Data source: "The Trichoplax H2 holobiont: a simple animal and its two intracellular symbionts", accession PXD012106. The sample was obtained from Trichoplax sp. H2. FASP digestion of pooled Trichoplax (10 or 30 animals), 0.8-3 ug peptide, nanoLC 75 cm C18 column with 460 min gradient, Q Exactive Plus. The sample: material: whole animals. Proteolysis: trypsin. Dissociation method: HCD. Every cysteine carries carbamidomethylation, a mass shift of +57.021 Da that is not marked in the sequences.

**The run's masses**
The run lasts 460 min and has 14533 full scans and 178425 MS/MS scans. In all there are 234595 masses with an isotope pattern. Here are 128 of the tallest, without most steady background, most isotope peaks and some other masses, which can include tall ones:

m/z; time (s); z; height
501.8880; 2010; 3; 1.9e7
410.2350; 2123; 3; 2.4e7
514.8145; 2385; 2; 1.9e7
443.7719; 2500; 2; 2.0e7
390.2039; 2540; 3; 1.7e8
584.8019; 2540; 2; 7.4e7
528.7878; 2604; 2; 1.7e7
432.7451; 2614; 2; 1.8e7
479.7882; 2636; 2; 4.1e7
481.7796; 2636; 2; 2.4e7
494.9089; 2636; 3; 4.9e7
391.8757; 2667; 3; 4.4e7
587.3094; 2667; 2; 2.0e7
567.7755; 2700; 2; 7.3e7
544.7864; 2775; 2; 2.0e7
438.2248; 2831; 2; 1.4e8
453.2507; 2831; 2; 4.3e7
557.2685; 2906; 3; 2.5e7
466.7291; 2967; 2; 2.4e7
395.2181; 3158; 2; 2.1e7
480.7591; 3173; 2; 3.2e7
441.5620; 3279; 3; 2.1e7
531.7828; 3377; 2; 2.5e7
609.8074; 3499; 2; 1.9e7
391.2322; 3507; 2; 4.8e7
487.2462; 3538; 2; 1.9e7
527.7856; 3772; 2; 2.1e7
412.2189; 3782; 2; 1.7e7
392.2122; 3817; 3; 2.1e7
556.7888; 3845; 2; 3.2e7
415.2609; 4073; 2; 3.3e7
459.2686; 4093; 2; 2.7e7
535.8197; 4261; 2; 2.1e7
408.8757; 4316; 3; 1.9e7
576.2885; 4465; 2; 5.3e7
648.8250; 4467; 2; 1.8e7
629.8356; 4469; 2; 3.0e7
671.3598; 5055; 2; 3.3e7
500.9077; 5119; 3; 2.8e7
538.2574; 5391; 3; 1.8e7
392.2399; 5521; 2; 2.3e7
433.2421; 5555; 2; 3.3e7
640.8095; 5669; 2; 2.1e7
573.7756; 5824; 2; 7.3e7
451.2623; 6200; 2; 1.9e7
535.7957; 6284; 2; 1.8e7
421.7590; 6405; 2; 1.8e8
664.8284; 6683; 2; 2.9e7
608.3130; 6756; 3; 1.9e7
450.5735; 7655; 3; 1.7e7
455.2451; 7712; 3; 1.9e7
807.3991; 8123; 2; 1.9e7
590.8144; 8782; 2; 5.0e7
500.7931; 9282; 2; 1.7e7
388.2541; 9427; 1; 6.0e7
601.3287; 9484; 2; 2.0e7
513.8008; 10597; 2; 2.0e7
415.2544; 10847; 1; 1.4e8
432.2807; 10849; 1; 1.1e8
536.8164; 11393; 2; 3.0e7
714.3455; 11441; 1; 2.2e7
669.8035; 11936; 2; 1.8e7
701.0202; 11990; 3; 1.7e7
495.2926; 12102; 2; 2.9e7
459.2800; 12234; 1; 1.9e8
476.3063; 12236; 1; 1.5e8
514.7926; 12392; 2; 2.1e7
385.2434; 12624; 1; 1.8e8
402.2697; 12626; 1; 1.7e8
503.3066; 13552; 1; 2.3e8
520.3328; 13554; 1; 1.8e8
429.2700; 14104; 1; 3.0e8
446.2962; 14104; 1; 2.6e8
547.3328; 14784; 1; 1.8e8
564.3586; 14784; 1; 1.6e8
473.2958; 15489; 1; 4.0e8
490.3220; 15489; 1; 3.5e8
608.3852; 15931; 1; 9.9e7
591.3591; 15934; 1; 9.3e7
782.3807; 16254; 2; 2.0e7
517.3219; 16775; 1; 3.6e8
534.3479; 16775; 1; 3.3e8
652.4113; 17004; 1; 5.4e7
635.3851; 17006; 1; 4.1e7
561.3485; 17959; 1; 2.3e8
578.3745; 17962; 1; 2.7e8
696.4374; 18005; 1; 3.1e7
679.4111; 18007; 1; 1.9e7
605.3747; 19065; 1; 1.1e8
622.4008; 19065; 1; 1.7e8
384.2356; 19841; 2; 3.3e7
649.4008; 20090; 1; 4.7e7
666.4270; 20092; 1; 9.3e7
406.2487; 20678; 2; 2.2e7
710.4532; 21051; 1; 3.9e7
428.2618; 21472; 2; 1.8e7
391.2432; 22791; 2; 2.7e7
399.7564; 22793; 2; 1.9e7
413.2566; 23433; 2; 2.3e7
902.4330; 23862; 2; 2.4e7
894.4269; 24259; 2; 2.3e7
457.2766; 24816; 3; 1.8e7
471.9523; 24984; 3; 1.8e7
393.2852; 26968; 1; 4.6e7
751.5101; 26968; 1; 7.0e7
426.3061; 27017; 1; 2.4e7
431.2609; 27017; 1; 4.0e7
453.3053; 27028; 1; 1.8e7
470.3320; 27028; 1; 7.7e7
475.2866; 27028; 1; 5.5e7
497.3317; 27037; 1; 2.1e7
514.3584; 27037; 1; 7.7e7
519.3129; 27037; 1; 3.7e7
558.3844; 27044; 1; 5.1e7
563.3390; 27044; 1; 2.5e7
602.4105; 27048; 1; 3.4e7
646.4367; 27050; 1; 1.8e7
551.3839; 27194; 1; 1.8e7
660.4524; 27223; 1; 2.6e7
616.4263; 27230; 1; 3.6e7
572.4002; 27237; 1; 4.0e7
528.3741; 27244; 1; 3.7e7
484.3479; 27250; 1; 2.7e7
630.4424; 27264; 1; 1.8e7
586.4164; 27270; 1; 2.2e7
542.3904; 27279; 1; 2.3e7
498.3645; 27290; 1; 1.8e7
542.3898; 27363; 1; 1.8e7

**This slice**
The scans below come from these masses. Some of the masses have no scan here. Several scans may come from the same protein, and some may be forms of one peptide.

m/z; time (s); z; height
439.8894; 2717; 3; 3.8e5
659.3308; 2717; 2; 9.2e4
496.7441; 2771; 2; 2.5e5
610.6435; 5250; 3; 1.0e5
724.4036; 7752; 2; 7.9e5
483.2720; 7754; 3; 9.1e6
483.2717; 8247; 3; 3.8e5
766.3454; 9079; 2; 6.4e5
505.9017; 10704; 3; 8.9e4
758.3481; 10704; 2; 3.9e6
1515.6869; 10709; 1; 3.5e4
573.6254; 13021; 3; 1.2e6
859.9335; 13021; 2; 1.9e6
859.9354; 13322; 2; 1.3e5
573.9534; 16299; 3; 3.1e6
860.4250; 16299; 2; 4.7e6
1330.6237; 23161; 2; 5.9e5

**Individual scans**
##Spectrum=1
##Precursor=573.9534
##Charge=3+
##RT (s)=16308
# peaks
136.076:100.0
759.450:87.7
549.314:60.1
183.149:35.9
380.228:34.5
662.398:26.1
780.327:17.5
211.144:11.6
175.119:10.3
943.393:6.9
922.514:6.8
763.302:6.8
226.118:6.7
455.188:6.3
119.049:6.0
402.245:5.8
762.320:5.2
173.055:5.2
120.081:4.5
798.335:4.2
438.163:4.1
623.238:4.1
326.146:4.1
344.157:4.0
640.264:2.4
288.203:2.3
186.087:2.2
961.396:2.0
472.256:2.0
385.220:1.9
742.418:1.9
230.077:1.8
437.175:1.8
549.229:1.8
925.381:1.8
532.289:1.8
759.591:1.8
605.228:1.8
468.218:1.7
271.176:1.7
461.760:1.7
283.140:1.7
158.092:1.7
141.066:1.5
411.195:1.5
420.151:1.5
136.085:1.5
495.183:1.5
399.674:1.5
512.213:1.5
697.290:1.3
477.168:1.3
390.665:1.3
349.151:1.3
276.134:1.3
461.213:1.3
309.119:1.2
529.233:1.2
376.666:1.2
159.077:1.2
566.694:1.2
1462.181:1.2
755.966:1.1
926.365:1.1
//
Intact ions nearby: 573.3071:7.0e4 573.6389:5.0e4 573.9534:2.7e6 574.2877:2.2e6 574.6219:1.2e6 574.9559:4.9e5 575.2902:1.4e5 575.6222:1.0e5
First choice: N(+0.98)GGPQGQGTYPIFNLR
Conf.: high
From: Metallo-beta-lactamase domain-containing protein (TRIADDRAFT_37642, B3RTI2, Trichoplax adhaerens)
Peak labels: 120.081 Imm-F, 136.076 Imm-Y, 141.066 GT-H2O internal, 158.092 y1-NH3, 159.077 GT internal, 173.055 b2, 175.119 y1, 183.149 PI-CO internal, 186.087 QG internal, 211.144 PI internal, 226.118 PQ internal, 230.077 b3, 271.176 y2-NH3, 283.140 GPQ internal, 288.203 y2, 309.119 b4-H2O, 344.157 GQGT internal, 380.228 y6^2, 385.220 y3-NH3, 402.245 y3, 411.195 PQGQ internal, 437.175 b5-H2O, 438.163 b5-NH3, 455.188 b5, 461.760 y7^2, 468.218 PQGQG internal, 472.256 PIFN internal, 495.183 b6-NH3, 512.213 b6, 532.289 y4-NH3, 549.314 y4, 623.238 b7-NH3, 640.264 b7, 662.398 y5, 697.290 b8, 742.418 y6-NH3, 759.450 y6, 780.327 b9-H2O, 798.335 b9, 922.514 y7, 943.393 b10-H2O, 961.396 b10

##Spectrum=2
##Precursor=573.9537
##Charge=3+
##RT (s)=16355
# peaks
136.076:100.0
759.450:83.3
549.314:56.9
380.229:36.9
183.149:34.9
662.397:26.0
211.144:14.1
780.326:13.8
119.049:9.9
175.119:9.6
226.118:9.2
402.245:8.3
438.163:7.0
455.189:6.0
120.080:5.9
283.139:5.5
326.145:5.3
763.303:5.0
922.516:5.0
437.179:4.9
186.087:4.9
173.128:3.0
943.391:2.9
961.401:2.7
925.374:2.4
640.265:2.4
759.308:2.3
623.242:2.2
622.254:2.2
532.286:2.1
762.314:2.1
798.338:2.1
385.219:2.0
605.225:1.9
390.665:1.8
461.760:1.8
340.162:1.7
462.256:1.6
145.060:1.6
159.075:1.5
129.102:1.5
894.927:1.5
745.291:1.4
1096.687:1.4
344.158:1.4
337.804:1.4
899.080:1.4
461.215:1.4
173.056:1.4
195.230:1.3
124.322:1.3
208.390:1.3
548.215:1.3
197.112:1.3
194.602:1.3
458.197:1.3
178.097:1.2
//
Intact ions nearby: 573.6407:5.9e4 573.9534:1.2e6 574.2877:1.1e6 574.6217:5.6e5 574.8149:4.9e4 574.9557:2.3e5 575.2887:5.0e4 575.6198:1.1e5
Same precursor as scan 1. Recurring here: that scan's y1, y3, y4, y5, y6, y6^2, y7 and y7^2.
First choice: N(+0.98)GGPQGQGTYPIFNLR
Conf.: high
From: Metallo-beta-lactamase domain-containing protein (TRIADDRAFT_37642, B3RTI2, Trichoplax adhaerens)
Peak labels: 120.080 Imm-F, 136.076 Imm-Y, 145.060 a2, 159.075 GT internal, 173.056 b2, 175.119 y1, 183.149 PI-CO internal, 186.087 QG internal, 211.144 PI internal, 226.118 PQ internal, 283.139 GPQ internal, 340.162 GGPQ internal, 344.158 GQGT internal, 380.229 y6^2, 385.219 y3-NH3, 402.245 y3, 437.179 b5-H2O, 438.163 b5-NH3, 455.189 b5, 461.760 y7^2, 532.286 y4-NH3, 549.314 y4, 622.254 b7-H2O, 623.242 b7-NH3, 640.265 b7, 662.397 y5, 759.450 y6, 780.326 b9-H2O, 798.338 b9, 922.516 y7, 943.391 b10-H2O, 961.401 b10

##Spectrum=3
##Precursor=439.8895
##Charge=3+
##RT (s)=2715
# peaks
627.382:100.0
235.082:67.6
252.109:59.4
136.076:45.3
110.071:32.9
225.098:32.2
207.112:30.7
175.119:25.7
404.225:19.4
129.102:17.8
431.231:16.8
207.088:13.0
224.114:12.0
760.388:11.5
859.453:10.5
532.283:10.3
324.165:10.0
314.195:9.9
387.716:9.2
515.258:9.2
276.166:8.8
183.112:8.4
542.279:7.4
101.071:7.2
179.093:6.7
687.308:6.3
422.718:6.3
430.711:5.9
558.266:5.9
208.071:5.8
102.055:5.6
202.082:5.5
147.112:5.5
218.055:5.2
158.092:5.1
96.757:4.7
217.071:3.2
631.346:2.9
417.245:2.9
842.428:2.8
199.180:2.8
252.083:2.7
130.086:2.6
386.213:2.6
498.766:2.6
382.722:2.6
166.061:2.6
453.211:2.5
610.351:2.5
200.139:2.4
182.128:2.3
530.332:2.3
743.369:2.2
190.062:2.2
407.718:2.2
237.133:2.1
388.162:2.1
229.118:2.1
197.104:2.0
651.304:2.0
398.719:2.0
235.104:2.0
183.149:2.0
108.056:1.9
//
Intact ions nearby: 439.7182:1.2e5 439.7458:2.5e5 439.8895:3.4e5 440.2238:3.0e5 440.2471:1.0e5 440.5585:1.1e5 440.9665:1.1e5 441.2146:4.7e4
First choice: AYSHVEVQQTR
Conf.: high
From: Arrestin C-terminal-like domain-containing protein (TRIADDRAFT_3476, B3S6W5, Trichoplax adhaerens)
Peak labels: 101.071 Imm-Q, 102.055 Imm-E, 110.071 Imm-H, 136.076 Imm-Y, 158.092 y1-NH3, 175.119 y1, 207.112 a2, 235.104 b2, 276.166 y2, 324.165 SHV internal, 386.213 y3-H2O, 388.162 YSH internal, 404.225 y3, 453.211 SHVE internal, 498.766 y8^2, 515.258 y4-NH3, 532.283 y4, 542.279 y9^2, 558.266 b5, 631.346 y5, 687.308 b6, 743.369 y6-NH3, 760.388 y6, 842.428 y7-NH3, 859.453 y7

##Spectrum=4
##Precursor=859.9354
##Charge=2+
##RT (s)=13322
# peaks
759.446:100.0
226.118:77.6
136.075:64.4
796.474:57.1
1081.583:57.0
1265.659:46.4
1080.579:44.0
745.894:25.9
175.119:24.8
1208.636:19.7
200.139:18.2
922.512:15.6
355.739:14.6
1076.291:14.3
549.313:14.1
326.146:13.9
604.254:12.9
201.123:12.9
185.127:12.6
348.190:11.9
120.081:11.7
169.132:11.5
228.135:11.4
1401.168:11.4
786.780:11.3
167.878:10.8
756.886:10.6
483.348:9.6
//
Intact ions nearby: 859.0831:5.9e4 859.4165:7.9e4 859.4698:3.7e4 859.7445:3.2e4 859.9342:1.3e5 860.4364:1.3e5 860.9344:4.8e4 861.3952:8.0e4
Relative to scan 1, this peptide measures about 0.98 Da lighter. Recurring here: scan 1's y1, y4, y6 and y7.
First choice: NGGPQGQGTYPIFNLR
Conf.: high
From: Metallo-beta-lactamase domain-containing protein (TRIADDRAFT_37642, B3RTI2, Trichoplax adhaerens)
Peak labels: 120.081 Imm-F, 136.075 Imm-Y, 175.119 y1, 200.139 NL-CO internal, 226.118 PQ internal, 228.135 NL internal, 326.146 b4, 549.313 y4, 745.894 y13^2, 759.446 y6, 922.512 y7, 1080.579 y9, 1081.583 y9+i, 1208.636 y10, 1265.659 y11

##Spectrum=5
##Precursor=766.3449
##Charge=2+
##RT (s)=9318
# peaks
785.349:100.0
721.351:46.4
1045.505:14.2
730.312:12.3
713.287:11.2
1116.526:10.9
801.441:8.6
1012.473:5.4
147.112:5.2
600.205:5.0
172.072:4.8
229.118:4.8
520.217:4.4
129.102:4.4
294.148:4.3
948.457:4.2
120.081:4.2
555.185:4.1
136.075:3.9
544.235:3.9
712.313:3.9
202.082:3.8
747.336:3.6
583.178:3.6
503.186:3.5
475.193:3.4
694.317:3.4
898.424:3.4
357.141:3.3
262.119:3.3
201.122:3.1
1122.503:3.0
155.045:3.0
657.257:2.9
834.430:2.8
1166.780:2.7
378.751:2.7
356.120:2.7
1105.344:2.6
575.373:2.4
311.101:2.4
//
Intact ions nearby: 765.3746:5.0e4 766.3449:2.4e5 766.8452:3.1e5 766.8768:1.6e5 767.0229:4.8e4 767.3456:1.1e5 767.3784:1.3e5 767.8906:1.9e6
First choice: GNSNFNIPGSSYM(+15.99)K
Conf.: high
From: Metallo-beta-lactamase domain-containing protein (TRIADDRAFT_37642, B3RTI2, Trichoplax adhaerens)
Peak labels: 120.081 Imm-F, 129.102 y1-H2O, 136.075 Imm-Y, 147.112 y1, 155.045 b2-NH3, 172.072 b2, 202.082 NS internal, 262.119 NF internal, 294.148 y2, 356.120 b4-NH3, 503.186 b5-NH3, 520.217 b5, 544.235 y4, 721.351 y7-CH4SO, 730.312 b7-NH3, 747.336 b7, 785.349 y7, 834.430 y8-CH4SO, 898.424 y8, 1012.473 y9

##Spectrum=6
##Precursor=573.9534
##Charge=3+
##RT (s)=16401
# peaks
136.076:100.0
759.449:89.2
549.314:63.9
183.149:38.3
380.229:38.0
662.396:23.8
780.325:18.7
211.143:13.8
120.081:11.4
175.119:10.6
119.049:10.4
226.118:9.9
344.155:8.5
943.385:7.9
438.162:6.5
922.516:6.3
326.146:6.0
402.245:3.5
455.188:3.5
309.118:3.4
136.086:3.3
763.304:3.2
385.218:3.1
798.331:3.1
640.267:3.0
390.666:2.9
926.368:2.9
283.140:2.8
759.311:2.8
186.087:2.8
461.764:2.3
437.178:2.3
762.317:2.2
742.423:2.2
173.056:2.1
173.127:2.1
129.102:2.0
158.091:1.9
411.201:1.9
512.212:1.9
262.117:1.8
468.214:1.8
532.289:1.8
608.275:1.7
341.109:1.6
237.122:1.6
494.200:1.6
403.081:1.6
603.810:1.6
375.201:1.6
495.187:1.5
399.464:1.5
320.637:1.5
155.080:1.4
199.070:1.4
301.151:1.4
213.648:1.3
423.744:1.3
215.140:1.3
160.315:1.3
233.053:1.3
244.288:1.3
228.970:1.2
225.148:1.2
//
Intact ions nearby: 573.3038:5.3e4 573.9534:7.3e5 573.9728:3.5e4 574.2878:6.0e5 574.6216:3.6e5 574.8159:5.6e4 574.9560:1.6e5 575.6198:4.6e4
The same precursor as scan 1, but 2 min later. Shared peaks include scan 1's y1, y3, y4, y5, y6, y6^2, y7 and y7^2.
First choice: N(+0.98)GGPQGQGTYPIFNLR
Conf.: high
From: Metallo-beta-lactamase domain-containing protein (TRIADDRAFT_37642, B3RTI2, Trichoplax adhaerens)
Peak labels: 120.081 Imm-F, 136.076 Imm-Y, 155.080 GP internal, 158.091 y1-NH3, 173.056 b2, 175.119 y1, 183.149 PI-CO internal, 186.087 QG internal, 211.143 PI internal, 226.118 PQ internal, 262.117 FN internal, 283.140 GPQ internal, 309.118 b4-H2O, 344.155 GQGT internal, 375.201 IFN internal, 380.229 y6^2, 385.218 y3-NH3, 402.245 y3, 411.201 PQGQ internal, 437.178 b5-H2O, 438.162 b5-NH3, 455.188 b5, 461.764 y7^2, 494.200 b6-H2O, 495.187 b6-NH3, 512.212 b6, 532.289 y4-NH3, 549.314 y4, 640.267 b7, 662.396 y5, 742.423 y6-NH3, 759.449 y6, 780.325 b9-H2O, 798.331 b9, 922.516 y7, 943.385 b10-H2O

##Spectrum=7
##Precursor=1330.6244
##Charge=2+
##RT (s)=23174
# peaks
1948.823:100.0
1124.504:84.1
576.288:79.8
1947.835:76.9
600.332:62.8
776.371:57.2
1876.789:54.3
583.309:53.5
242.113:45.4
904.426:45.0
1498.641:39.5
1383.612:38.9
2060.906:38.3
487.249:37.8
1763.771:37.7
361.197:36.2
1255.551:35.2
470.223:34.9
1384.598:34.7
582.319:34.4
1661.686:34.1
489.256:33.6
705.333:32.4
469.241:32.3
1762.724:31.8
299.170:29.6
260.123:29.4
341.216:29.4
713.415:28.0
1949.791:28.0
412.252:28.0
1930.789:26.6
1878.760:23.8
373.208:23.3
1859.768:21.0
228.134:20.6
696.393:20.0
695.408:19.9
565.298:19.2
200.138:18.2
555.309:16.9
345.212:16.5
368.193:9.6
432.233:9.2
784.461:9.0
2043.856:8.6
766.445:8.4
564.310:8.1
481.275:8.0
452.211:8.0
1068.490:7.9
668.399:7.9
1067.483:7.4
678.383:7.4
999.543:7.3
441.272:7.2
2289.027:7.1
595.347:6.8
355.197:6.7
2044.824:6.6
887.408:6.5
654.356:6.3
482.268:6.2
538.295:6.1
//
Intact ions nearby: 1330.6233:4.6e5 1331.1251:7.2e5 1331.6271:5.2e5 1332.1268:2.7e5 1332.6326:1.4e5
First choice: TSAINLLANTYDQMGYQAESGAWR
Conf.: high
From: Metallo-beta-lactamase domain-containing protein (TRIADDRAFT_37642, B3RTI2, Trichoplax adhaerens)
Peak labels: 200.138 IN-CO internal, 228.134 IN internal, 242.113 b3-H2O, 260.123 b3, 299.170 AIN internal, 341.216 INL internal, 345.212 a4, 355.197 b4-H2O, 361.197 y2, 373.208 b4, 412.252 AINL internal, 432.233 y3, 469.241 b5-H2O, 470.223 b5-NH3, 487.249 b5, 489.256 y4, 576.288 y5, 582.319 b6-H2O, 583.309 b6-NH3, 600.332 b6, 695.408 b7-H2O, 696.393 b7-NH3, 705.333 y6, 713.415 b7, 766.445 b8-H2O, 776.371 y7, 784.461 b8, 887.408 y8-NH3, 904.426 y8, 999.543 b10, 1067.483 y9, 1068.490 y9+i, 1124.504 y10, 1255.551 y11, 1383.612 y12, 1498.641 y13, 1661.686 y14, 1762.724 y15, 1859.768 y16-NH3, 1876.789 y16, 1930.789 y17-NH3, 1947.835 y17, 1948.823 y17+i, 2043.856 y18-NH3, 2060.906 y18

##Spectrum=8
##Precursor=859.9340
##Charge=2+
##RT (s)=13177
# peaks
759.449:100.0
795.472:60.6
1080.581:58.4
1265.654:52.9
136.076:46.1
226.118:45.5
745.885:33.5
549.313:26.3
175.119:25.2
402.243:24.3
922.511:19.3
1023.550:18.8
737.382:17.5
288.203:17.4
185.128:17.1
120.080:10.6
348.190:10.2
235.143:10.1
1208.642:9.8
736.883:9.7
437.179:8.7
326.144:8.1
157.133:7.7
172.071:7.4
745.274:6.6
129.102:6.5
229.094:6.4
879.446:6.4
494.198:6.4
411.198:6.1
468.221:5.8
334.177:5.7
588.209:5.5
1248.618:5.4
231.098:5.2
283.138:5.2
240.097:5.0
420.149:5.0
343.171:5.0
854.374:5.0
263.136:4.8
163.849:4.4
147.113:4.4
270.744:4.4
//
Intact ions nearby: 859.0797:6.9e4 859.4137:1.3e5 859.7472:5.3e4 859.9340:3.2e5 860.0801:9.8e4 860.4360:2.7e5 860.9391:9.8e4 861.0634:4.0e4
The same precursor as scan 4, but 2 min earlier. Shared peaks include scan 4's y1, y4, y6, y7, y9, y10, y11 and y13^2.
First choice: NGGPQGQGTYPIFNLR
Conf.: high
From: Metallo-beta-lactamase domain-containing protein (TRIADDRAFT_37642, B3RTI2, Trichoplax adhaerens)
Peak labels: 120.080 Imm-F, 136.076 Imm-Y, 172.071 b2, 175.119 y1, 226.118 PQ internal, 229.094 b3, 283.138 GPQ internal, 288.203 y2, 326.144 b4, 402.243 y3, 411.198 PQGQ internal, 437.179 b5-NH3, 468.221 PQGQG internal, 494.198 b6-NH3, 549.313 y4, 736.883 y13-H2O^2, 737.382 y13-NH3^2, 745.885 y13^2, 759.449 y6, 922.511 y7, 1023.550 y8, 1080.581 y9, 1208.642 y10, 1248.618 y11-NH3, 1265.654 y11

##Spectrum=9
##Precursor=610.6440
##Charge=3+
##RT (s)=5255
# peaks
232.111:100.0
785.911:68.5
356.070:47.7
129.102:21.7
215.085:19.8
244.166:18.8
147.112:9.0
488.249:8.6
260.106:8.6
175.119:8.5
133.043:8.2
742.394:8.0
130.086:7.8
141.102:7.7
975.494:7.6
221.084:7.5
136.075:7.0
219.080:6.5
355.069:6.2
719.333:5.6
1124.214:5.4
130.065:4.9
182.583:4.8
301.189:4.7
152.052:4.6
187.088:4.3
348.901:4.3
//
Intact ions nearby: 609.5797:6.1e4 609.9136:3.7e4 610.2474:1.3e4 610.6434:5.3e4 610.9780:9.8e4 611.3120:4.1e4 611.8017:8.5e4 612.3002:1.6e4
First choice: CVSNQRPLLDSGTTGPK
Conf.: fairly high
From: Ubiquitin-activating enzyme E1 C-terminal domain-containing protein (TRIADDRAFT_54436, B3RS11, Trichoplax adhaerens)
Peak labels: 129.102 y1-H2O, 130.086 y1-NH3, 133.043 a1, 147.112 y1, 232.111 a2, 244.166 y2, 260.106 b2, 301.189 y3, 742.394 y14^2, 785.911 y15^2

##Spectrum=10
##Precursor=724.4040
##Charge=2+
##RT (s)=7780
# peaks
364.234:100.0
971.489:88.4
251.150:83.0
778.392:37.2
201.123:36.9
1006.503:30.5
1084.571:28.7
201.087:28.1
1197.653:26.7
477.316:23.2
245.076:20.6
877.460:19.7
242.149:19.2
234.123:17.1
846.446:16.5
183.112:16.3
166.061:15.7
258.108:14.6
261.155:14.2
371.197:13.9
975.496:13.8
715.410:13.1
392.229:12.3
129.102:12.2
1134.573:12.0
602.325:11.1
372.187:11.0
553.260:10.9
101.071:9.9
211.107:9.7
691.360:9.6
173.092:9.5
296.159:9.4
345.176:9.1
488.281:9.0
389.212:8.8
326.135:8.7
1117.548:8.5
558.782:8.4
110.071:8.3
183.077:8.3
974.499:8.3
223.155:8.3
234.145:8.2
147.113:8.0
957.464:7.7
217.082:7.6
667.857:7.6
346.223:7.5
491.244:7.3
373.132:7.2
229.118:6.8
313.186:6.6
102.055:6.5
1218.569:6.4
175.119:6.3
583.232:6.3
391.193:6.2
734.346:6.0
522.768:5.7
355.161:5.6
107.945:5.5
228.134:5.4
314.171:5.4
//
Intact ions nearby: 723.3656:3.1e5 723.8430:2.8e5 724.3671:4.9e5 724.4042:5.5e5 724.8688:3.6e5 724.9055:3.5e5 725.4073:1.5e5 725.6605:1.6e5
First choice: IHILPGTGGEAQVR
Conf.: fairly high
From: Metallo-beta-lactamase domain-containing protein (TRIADDRAFT_37642, B3RTI2, Trichoplax adhaerens)
Peak labels: 101.071 Imm-Q, 102.055 Imm-E, 110.071 Imm-H, 173.092 EA-CO internal, 175.119 y1, 183.077 EA-H2O internal, 201.087 EA internal, 223.155 a2, 228.134 QV internal, 251.150 b2, 258.108 GEA internal, 346.223 b3-H2O, 364.234 b3, 477.316 b4, 602.325 y5, 667.857 y13^2, 971.489 y10, 1084.571 y11, 1197.653 y12
Likely interfering peptide: EVDEQMLNVQNK, 2+, precursor 723.85. Ions: 147.113 y1, 229.118 b2, 261.155 y2, 389.212 y3, 488.281 y4, 715.410 y6, 846.446 y7, 974.499 y8, 1218.569 y10

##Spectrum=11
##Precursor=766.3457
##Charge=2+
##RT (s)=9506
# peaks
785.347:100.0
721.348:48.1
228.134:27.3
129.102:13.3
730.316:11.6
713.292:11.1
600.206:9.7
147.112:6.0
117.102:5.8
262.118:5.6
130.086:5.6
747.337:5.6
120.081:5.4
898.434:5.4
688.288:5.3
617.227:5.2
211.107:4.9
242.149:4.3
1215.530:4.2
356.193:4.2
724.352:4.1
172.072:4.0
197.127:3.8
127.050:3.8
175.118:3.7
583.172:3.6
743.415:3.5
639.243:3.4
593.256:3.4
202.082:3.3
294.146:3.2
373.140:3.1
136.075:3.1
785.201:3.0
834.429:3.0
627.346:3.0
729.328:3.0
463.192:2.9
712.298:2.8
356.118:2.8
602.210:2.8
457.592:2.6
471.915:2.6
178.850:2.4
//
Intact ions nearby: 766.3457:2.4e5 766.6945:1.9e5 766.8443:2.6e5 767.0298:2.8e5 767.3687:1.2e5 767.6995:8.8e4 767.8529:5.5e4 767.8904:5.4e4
Same precursor as scan 5, but 3 min later. The peaks in common include scan 5's b2, b7, y1, y2, y7 and y8.
First choice: GNSNFNIPGSSYM(+15.99)K
Conf.: high
From: Metallo-beta-lactamase domain-containing protein (TRIADDRAFT_37642, B3RTI2, Trichoplax adhaerens)
Peak labels: 120.081 Imm-F, 129.102 y1-H2O, 130.086 y1-NH3, 136.075 Imm-Y, 147.112 y1, 172.072 b2, 202.082 NS internal, 228.134 NI internal, 262.118 NF internal, 294.146 y2, 356.118 b4-NH3, 373.140 b4, 463.192 NSNF internal, 617.227 b6-NH3, 639.243 PGSSYM(+15.99) internal, 688.288 y6, 721.348 y7-CH4SO, 729.328 b7-H2O, 730.316 b7-NH3, 747.337 b7, 785.347 y7, 834.429 y8-CH4SO, 898.434 y8

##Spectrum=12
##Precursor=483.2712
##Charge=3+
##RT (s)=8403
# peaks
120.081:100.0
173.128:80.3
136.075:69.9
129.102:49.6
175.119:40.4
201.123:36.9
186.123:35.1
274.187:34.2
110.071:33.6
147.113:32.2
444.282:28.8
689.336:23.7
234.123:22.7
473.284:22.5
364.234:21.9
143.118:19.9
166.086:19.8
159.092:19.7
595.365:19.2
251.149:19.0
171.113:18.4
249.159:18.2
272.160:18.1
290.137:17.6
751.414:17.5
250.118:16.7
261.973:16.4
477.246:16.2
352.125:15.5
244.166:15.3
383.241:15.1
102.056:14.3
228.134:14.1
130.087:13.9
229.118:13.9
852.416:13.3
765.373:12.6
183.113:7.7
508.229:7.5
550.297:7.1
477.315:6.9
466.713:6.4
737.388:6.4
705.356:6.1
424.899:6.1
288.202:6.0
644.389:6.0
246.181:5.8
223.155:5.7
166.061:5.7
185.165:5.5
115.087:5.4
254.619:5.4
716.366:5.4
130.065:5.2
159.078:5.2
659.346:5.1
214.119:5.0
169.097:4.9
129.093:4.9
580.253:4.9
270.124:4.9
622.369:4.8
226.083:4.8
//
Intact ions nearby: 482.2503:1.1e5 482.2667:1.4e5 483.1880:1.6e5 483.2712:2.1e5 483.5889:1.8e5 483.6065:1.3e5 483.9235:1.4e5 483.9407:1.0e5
Same neutral mass as scan 10, at another charge, but 10 min later. The peaks in common include scan 10's b2, b3, b4 and y1.
First choice: IHILPGTGGEAQVR
Conf.: high
From: Metallo-beta-lactamase domain-containing protein (TRIADDRAFT_37642, B3RTI2, Trichoplax adhaerens)
Peak labels: 102.056 Imm-E, 110.071 Imm-H, 175.119 y1, 223.155 a2, 251.149 b2, 274.187 y2, 364.234 b3, 473.284 y4, 477.246 y10-H2O^2, 477.315 b4, 659.346 y6, 716.366 y7

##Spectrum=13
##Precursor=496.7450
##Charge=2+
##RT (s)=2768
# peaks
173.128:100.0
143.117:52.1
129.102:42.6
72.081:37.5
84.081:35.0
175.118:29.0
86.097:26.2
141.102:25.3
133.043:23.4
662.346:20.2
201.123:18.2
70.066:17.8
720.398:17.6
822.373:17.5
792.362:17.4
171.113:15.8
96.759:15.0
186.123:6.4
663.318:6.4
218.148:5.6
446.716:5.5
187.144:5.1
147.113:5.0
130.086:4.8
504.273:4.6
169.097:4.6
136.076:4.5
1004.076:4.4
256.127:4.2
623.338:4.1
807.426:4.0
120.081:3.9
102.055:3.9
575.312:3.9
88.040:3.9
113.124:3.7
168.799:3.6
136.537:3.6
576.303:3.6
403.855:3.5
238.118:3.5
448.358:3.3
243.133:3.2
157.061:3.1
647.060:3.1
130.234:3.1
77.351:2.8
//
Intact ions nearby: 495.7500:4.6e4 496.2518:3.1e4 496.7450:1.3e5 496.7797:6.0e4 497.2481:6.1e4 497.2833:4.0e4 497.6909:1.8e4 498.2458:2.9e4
First choice: AVCSAEVTR
Conf.: fairly high
From: Ubiquitin-activating enzyme E1 C-terminal domain-containing protein (TRIADDRAFT_54436, B3RS11, Trichoplax adhaerens)
Peak labels: 72.081 Imm-V, 102.055 Imm-E, 133.043 Imm-C(cam), 143.117 a2, 171.113 b2, 175.118 y1, 504.273 y4, 575.312 y5, 662.346 y6, 822.373 y7

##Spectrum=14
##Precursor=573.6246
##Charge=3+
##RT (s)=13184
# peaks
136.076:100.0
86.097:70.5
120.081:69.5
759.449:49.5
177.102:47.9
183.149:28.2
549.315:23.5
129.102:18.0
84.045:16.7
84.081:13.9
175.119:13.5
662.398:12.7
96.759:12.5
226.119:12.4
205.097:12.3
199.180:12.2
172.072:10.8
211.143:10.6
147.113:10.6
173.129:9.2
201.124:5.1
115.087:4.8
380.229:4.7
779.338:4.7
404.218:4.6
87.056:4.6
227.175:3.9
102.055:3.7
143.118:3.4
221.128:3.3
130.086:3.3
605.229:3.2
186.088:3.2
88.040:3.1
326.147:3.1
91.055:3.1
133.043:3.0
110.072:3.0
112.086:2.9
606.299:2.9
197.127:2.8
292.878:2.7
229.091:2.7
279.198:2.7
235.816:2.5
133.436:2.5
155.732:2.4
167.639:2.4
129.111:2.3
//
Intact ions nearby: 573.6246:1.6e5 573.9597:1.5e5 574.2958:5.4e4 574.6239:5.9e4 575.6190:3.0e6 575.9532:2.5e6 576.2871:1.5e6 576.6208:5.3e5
The same neutral mass as scan 8, in a different charge state and at about the same time. Recurring here: that scan's b2, b3, b4, y1, y4 and y6.
First choice: NGGPQGQGTYPIFNLR
Conf.: fairly high
From: Metallo-beta-lactamase domain-containing protein (TRIADDRAFT_37642, B3RTI2, Trichoplax adhaerens)
Peak labels: 84.045 Imm-Q-NH3, 86.097 Imm-L/I, 87.056 a1, 112.086 Imm-R-NH3, 120.081 Imm-F, 136.076 Imm-Y, 172.072 b2, 175.119 y1, 183.149 PI-CO internal, 186.088 QG internal, 211.143 PI internal, 226.119 PQ internal, 229.091 b3, 326.147 b4, 380.229 y6^2, 549.315 y4, 662.398 y5, 759.449 y6, 779.338 b9-H2O

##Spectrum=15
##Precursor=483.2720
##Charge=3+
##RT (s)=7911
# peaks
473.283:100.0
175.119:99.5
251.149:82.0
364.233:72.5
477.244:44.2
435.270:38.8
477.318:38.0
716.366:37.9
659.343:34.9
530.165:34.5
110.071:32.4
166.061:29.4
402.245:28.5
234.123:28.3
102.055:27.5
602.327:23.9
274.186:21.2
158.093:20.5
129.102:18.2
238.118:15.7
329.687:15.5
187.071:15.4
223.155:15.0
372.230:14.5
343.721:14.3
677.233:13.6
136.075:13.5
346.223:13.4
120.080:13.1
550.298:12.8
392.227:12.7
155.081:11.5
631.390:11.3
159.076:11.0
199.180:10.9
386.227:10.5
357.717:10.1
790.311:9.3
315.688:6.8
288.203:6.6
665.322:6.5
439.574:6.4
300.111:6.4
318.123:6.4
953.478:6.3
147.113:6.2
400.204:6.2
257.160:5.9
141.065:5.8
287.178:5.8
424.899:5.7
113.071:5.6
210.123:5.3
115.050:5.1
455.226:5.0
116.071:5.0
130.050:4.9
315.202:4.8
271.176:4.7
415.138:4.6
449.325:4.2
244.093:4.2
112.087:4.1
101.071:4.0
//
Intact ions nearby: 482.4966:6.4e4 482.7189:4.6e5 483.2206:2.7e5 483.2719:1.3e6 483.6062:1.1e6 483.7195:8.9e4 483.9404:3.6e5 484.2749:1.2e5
The same neutral mass as scan 10, in a different charge state, but 2 min later. Recurring here: that scan's b2, b3, b4, y1 and y5.
First choice: IHILPGTGGEAQVR
Conf.: high
From: Metallo-beta-lactamase domain-containing protein (TRIADDRAFT_37642, B3RTI2, Trichoplax adhaerens)
Peak labels: 101.071 Imm-Q, 102.055 Imm-E, 110.071 Imm-H, 112.087 Imm-R-NH3, 115.050 GG internal, 141.065 GT-H2O internal, 155.081 PG internal, 158.093 y1-NH3, 159.076 GT internal, 175.119 y1, 187.071 GE internal, 223.155 a2, 244.093 GGE internal, 251.149 b2, 257.160 y2-NH3, 274.186 y2, 346.223 b3-H2O, 357.717 b7-H2O^2, 364.233 b3, 386.227 b8-H2O^2, 400.204 y8-H2O^2, 402.245 y3, 449.325 a4, 473.283 y4, 477.244 y10-H2O^2, 477.318 b4, 602.327 y5, 631.390 b6, 659.343 y6, 716.366 y7, 953.478 y10-H2O

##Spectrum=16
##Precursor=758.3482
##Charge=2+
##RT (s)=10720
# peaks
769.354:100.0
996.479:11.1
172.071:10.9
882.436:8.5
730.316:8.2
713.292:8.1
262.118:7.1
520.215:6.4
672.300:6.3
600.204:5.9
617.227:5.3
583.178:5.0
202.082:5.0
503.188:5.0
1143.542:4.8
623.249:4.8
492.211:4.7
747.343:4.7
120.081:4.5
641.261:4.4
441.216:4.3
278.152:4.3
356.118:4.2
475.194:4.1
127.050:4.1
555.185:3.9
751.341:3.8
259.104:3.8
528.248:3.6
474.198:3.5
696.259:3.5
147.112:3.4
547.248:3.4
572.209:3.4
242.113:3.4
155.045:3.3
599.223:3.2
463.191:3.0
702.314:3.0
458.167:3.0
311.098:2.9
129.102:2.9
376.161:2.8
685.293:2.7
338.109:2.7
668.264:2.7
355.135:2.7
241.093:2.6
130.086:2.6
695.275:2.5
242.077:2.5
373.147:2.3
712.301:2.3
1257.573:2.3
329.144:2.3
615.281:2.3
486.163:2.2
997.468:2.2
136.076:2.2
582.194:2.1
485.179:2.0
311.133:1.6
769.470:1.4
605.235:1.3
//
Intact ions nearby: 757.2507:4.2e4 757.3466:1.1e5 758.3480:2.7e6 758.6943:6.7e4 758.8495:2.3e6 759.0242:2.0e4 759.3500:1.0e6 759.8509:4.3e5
Against scan 5, the neutral mass is about 15.99 Da lighter. Recurring here: that scan's b2, b5, b7 and y1. Shifted by that mass: that scan's y2 to 278.152, y4 to 528.248, y7 to 769.354, y8 to 882.436, y9 to 996.479.
First choice: GNSNFNIPGSSYMK
Conf.: high
From: Metallo-beta-lactamase domain-containing protein (TRIADDRAFT_37642, B3RTI2, Trichoplax adhaerens)
Peak labels: 120.081 Imm-F, 129.102 y1-H2O, 130.086 y1-NH3, 136.076 Imm-Y, 147.112 y1, 155.045 b2-NH3, 172.071 b2, 202.082 NS internal, 241.093 b3-H2O, 242.077 b3-NH3, 242.113 PGS internal, 259.104 b3, 262.118 NF internal, 278.152 y2, 329.144 PGSS internal, 355.135 b4-H2O, 356.118 b4-NH3, 373.147 b4, 376.161 NFN internal, 441.216 y3, 463.191 NSNF internal, 492.211 PGSSY internal, 503.188 b5-NH3, 520.215 b5, 528.248 y4, 615.281 y5, 617.227 b6-NH3, 623.249 PGSSYM internal, 672.300 y6, 730.316 b7-NH3, 747.343 b7, 751.341 y7-H2O, 769.354 y7, 882.436 y8, 996.479 y9, 1143.542 y10

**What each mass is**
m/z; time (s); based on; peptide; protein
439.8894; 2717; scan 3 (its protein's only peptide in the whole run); AYSHVEVQQTR; Arrestin C-terminal-like domain-containing protein (B3S6W5) (rests on one peptide)
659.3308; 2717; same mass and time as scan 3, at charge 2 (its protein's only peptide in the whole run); AYSHVEVQQTR; Arrestin C-terminal-like domain-containing protein (B3S6W5) (rests on one peptide)
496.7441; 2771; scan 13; AVCSAEVTR; Ubiquitin-activating enzyme E1 C-terminal domain-containing protein (B3RS11)
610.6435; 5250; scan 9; CVSNQRPLLDSGTTGPK; Ubiquitin-activating enzyme E1 C-terminal domain-containing protein (B3RS11)
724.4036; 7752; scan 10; IHILPGTGGEAQVR; Metallo-beta-lactamase domain-containing protein (B3RTI2)
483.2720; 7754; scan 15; IHILPGTGGEAQVR; Metallo-beta-lactamase domain-containing protein (B3RTI2)
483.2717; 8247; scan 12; IHILPGTGGEAQVR; Metallo-beta-lactamase domain-containing protein (B3RTI2)
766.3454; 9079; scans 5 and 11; GNSNFNIPGSSYM(+15.99)K; Metallo-beta-lactamase domain-containing protein (B3RTI2)
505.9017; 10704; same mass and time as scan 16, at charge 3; GNSNFNIPGSSYMK; Metallo-beta-lactamase domain-containing protein (B3RTI2)
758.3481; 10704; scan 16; GNSNFNIPGSSYMK; Metallo-beta-lactamase domain-containing protein (B3RTI2)
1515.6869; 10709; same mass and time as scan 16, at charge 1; GNSNFNIPGSSYMK; Metallo-beta-lactamase domain-containing protein (B3RTI2)
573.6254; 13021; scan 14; NGGPQGQGTYPIFNLR; Metallo-beta-lactamase domain-containing protein (B3RTI2)
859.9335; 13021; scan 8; NGGPQGQGTYPIFNLR; Metallo-beta-lactamase domain-containing protein (B3RTI2)
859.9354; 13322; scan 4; NGGPQGQGTYPIFNLR; Metallo-beta-lactamase domain-containing protein (B3RTI2)
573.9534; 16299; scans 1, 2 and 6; N(+0.98)GGPQGQGTYPIFNLR; Metallo-beta-lactamase domain-containing protein (B3RTI2)
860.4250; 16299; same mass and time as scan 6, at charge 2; N(+0.98)GGPQGQGTYPIFNLR; Metallo-beta-lactamase domain-containing protein (B3RTI2)
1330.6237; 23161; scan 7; TSAINLLANTYDQMGYQAESGAWR; Metallo-beta-lactamase domain-containing protein (B3RTI2)

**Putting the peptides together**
- Scans 1, 2, 4, 5, 6, 7, 8, 10, 11, 12, 14, 15 and 16: 4 peptides of Metallo-beta-lactamase domain-containing protein (TRIADDRAFT_37642, B3RTI2, Trichoplax adhaerens). These scans cover residues 505-528, 540-555, 599-612 and 663-676 of its 697 residues.
- Scans 9 and 13: 2 peptides of Ubiquitin-activating enzyme E1 C-terminal domain-containing protein (TRIADDRAFT_54436, B3RS11, Trichoplax adhaerens). These scans cover residues 490-498 and 540-556 of its 966 residues.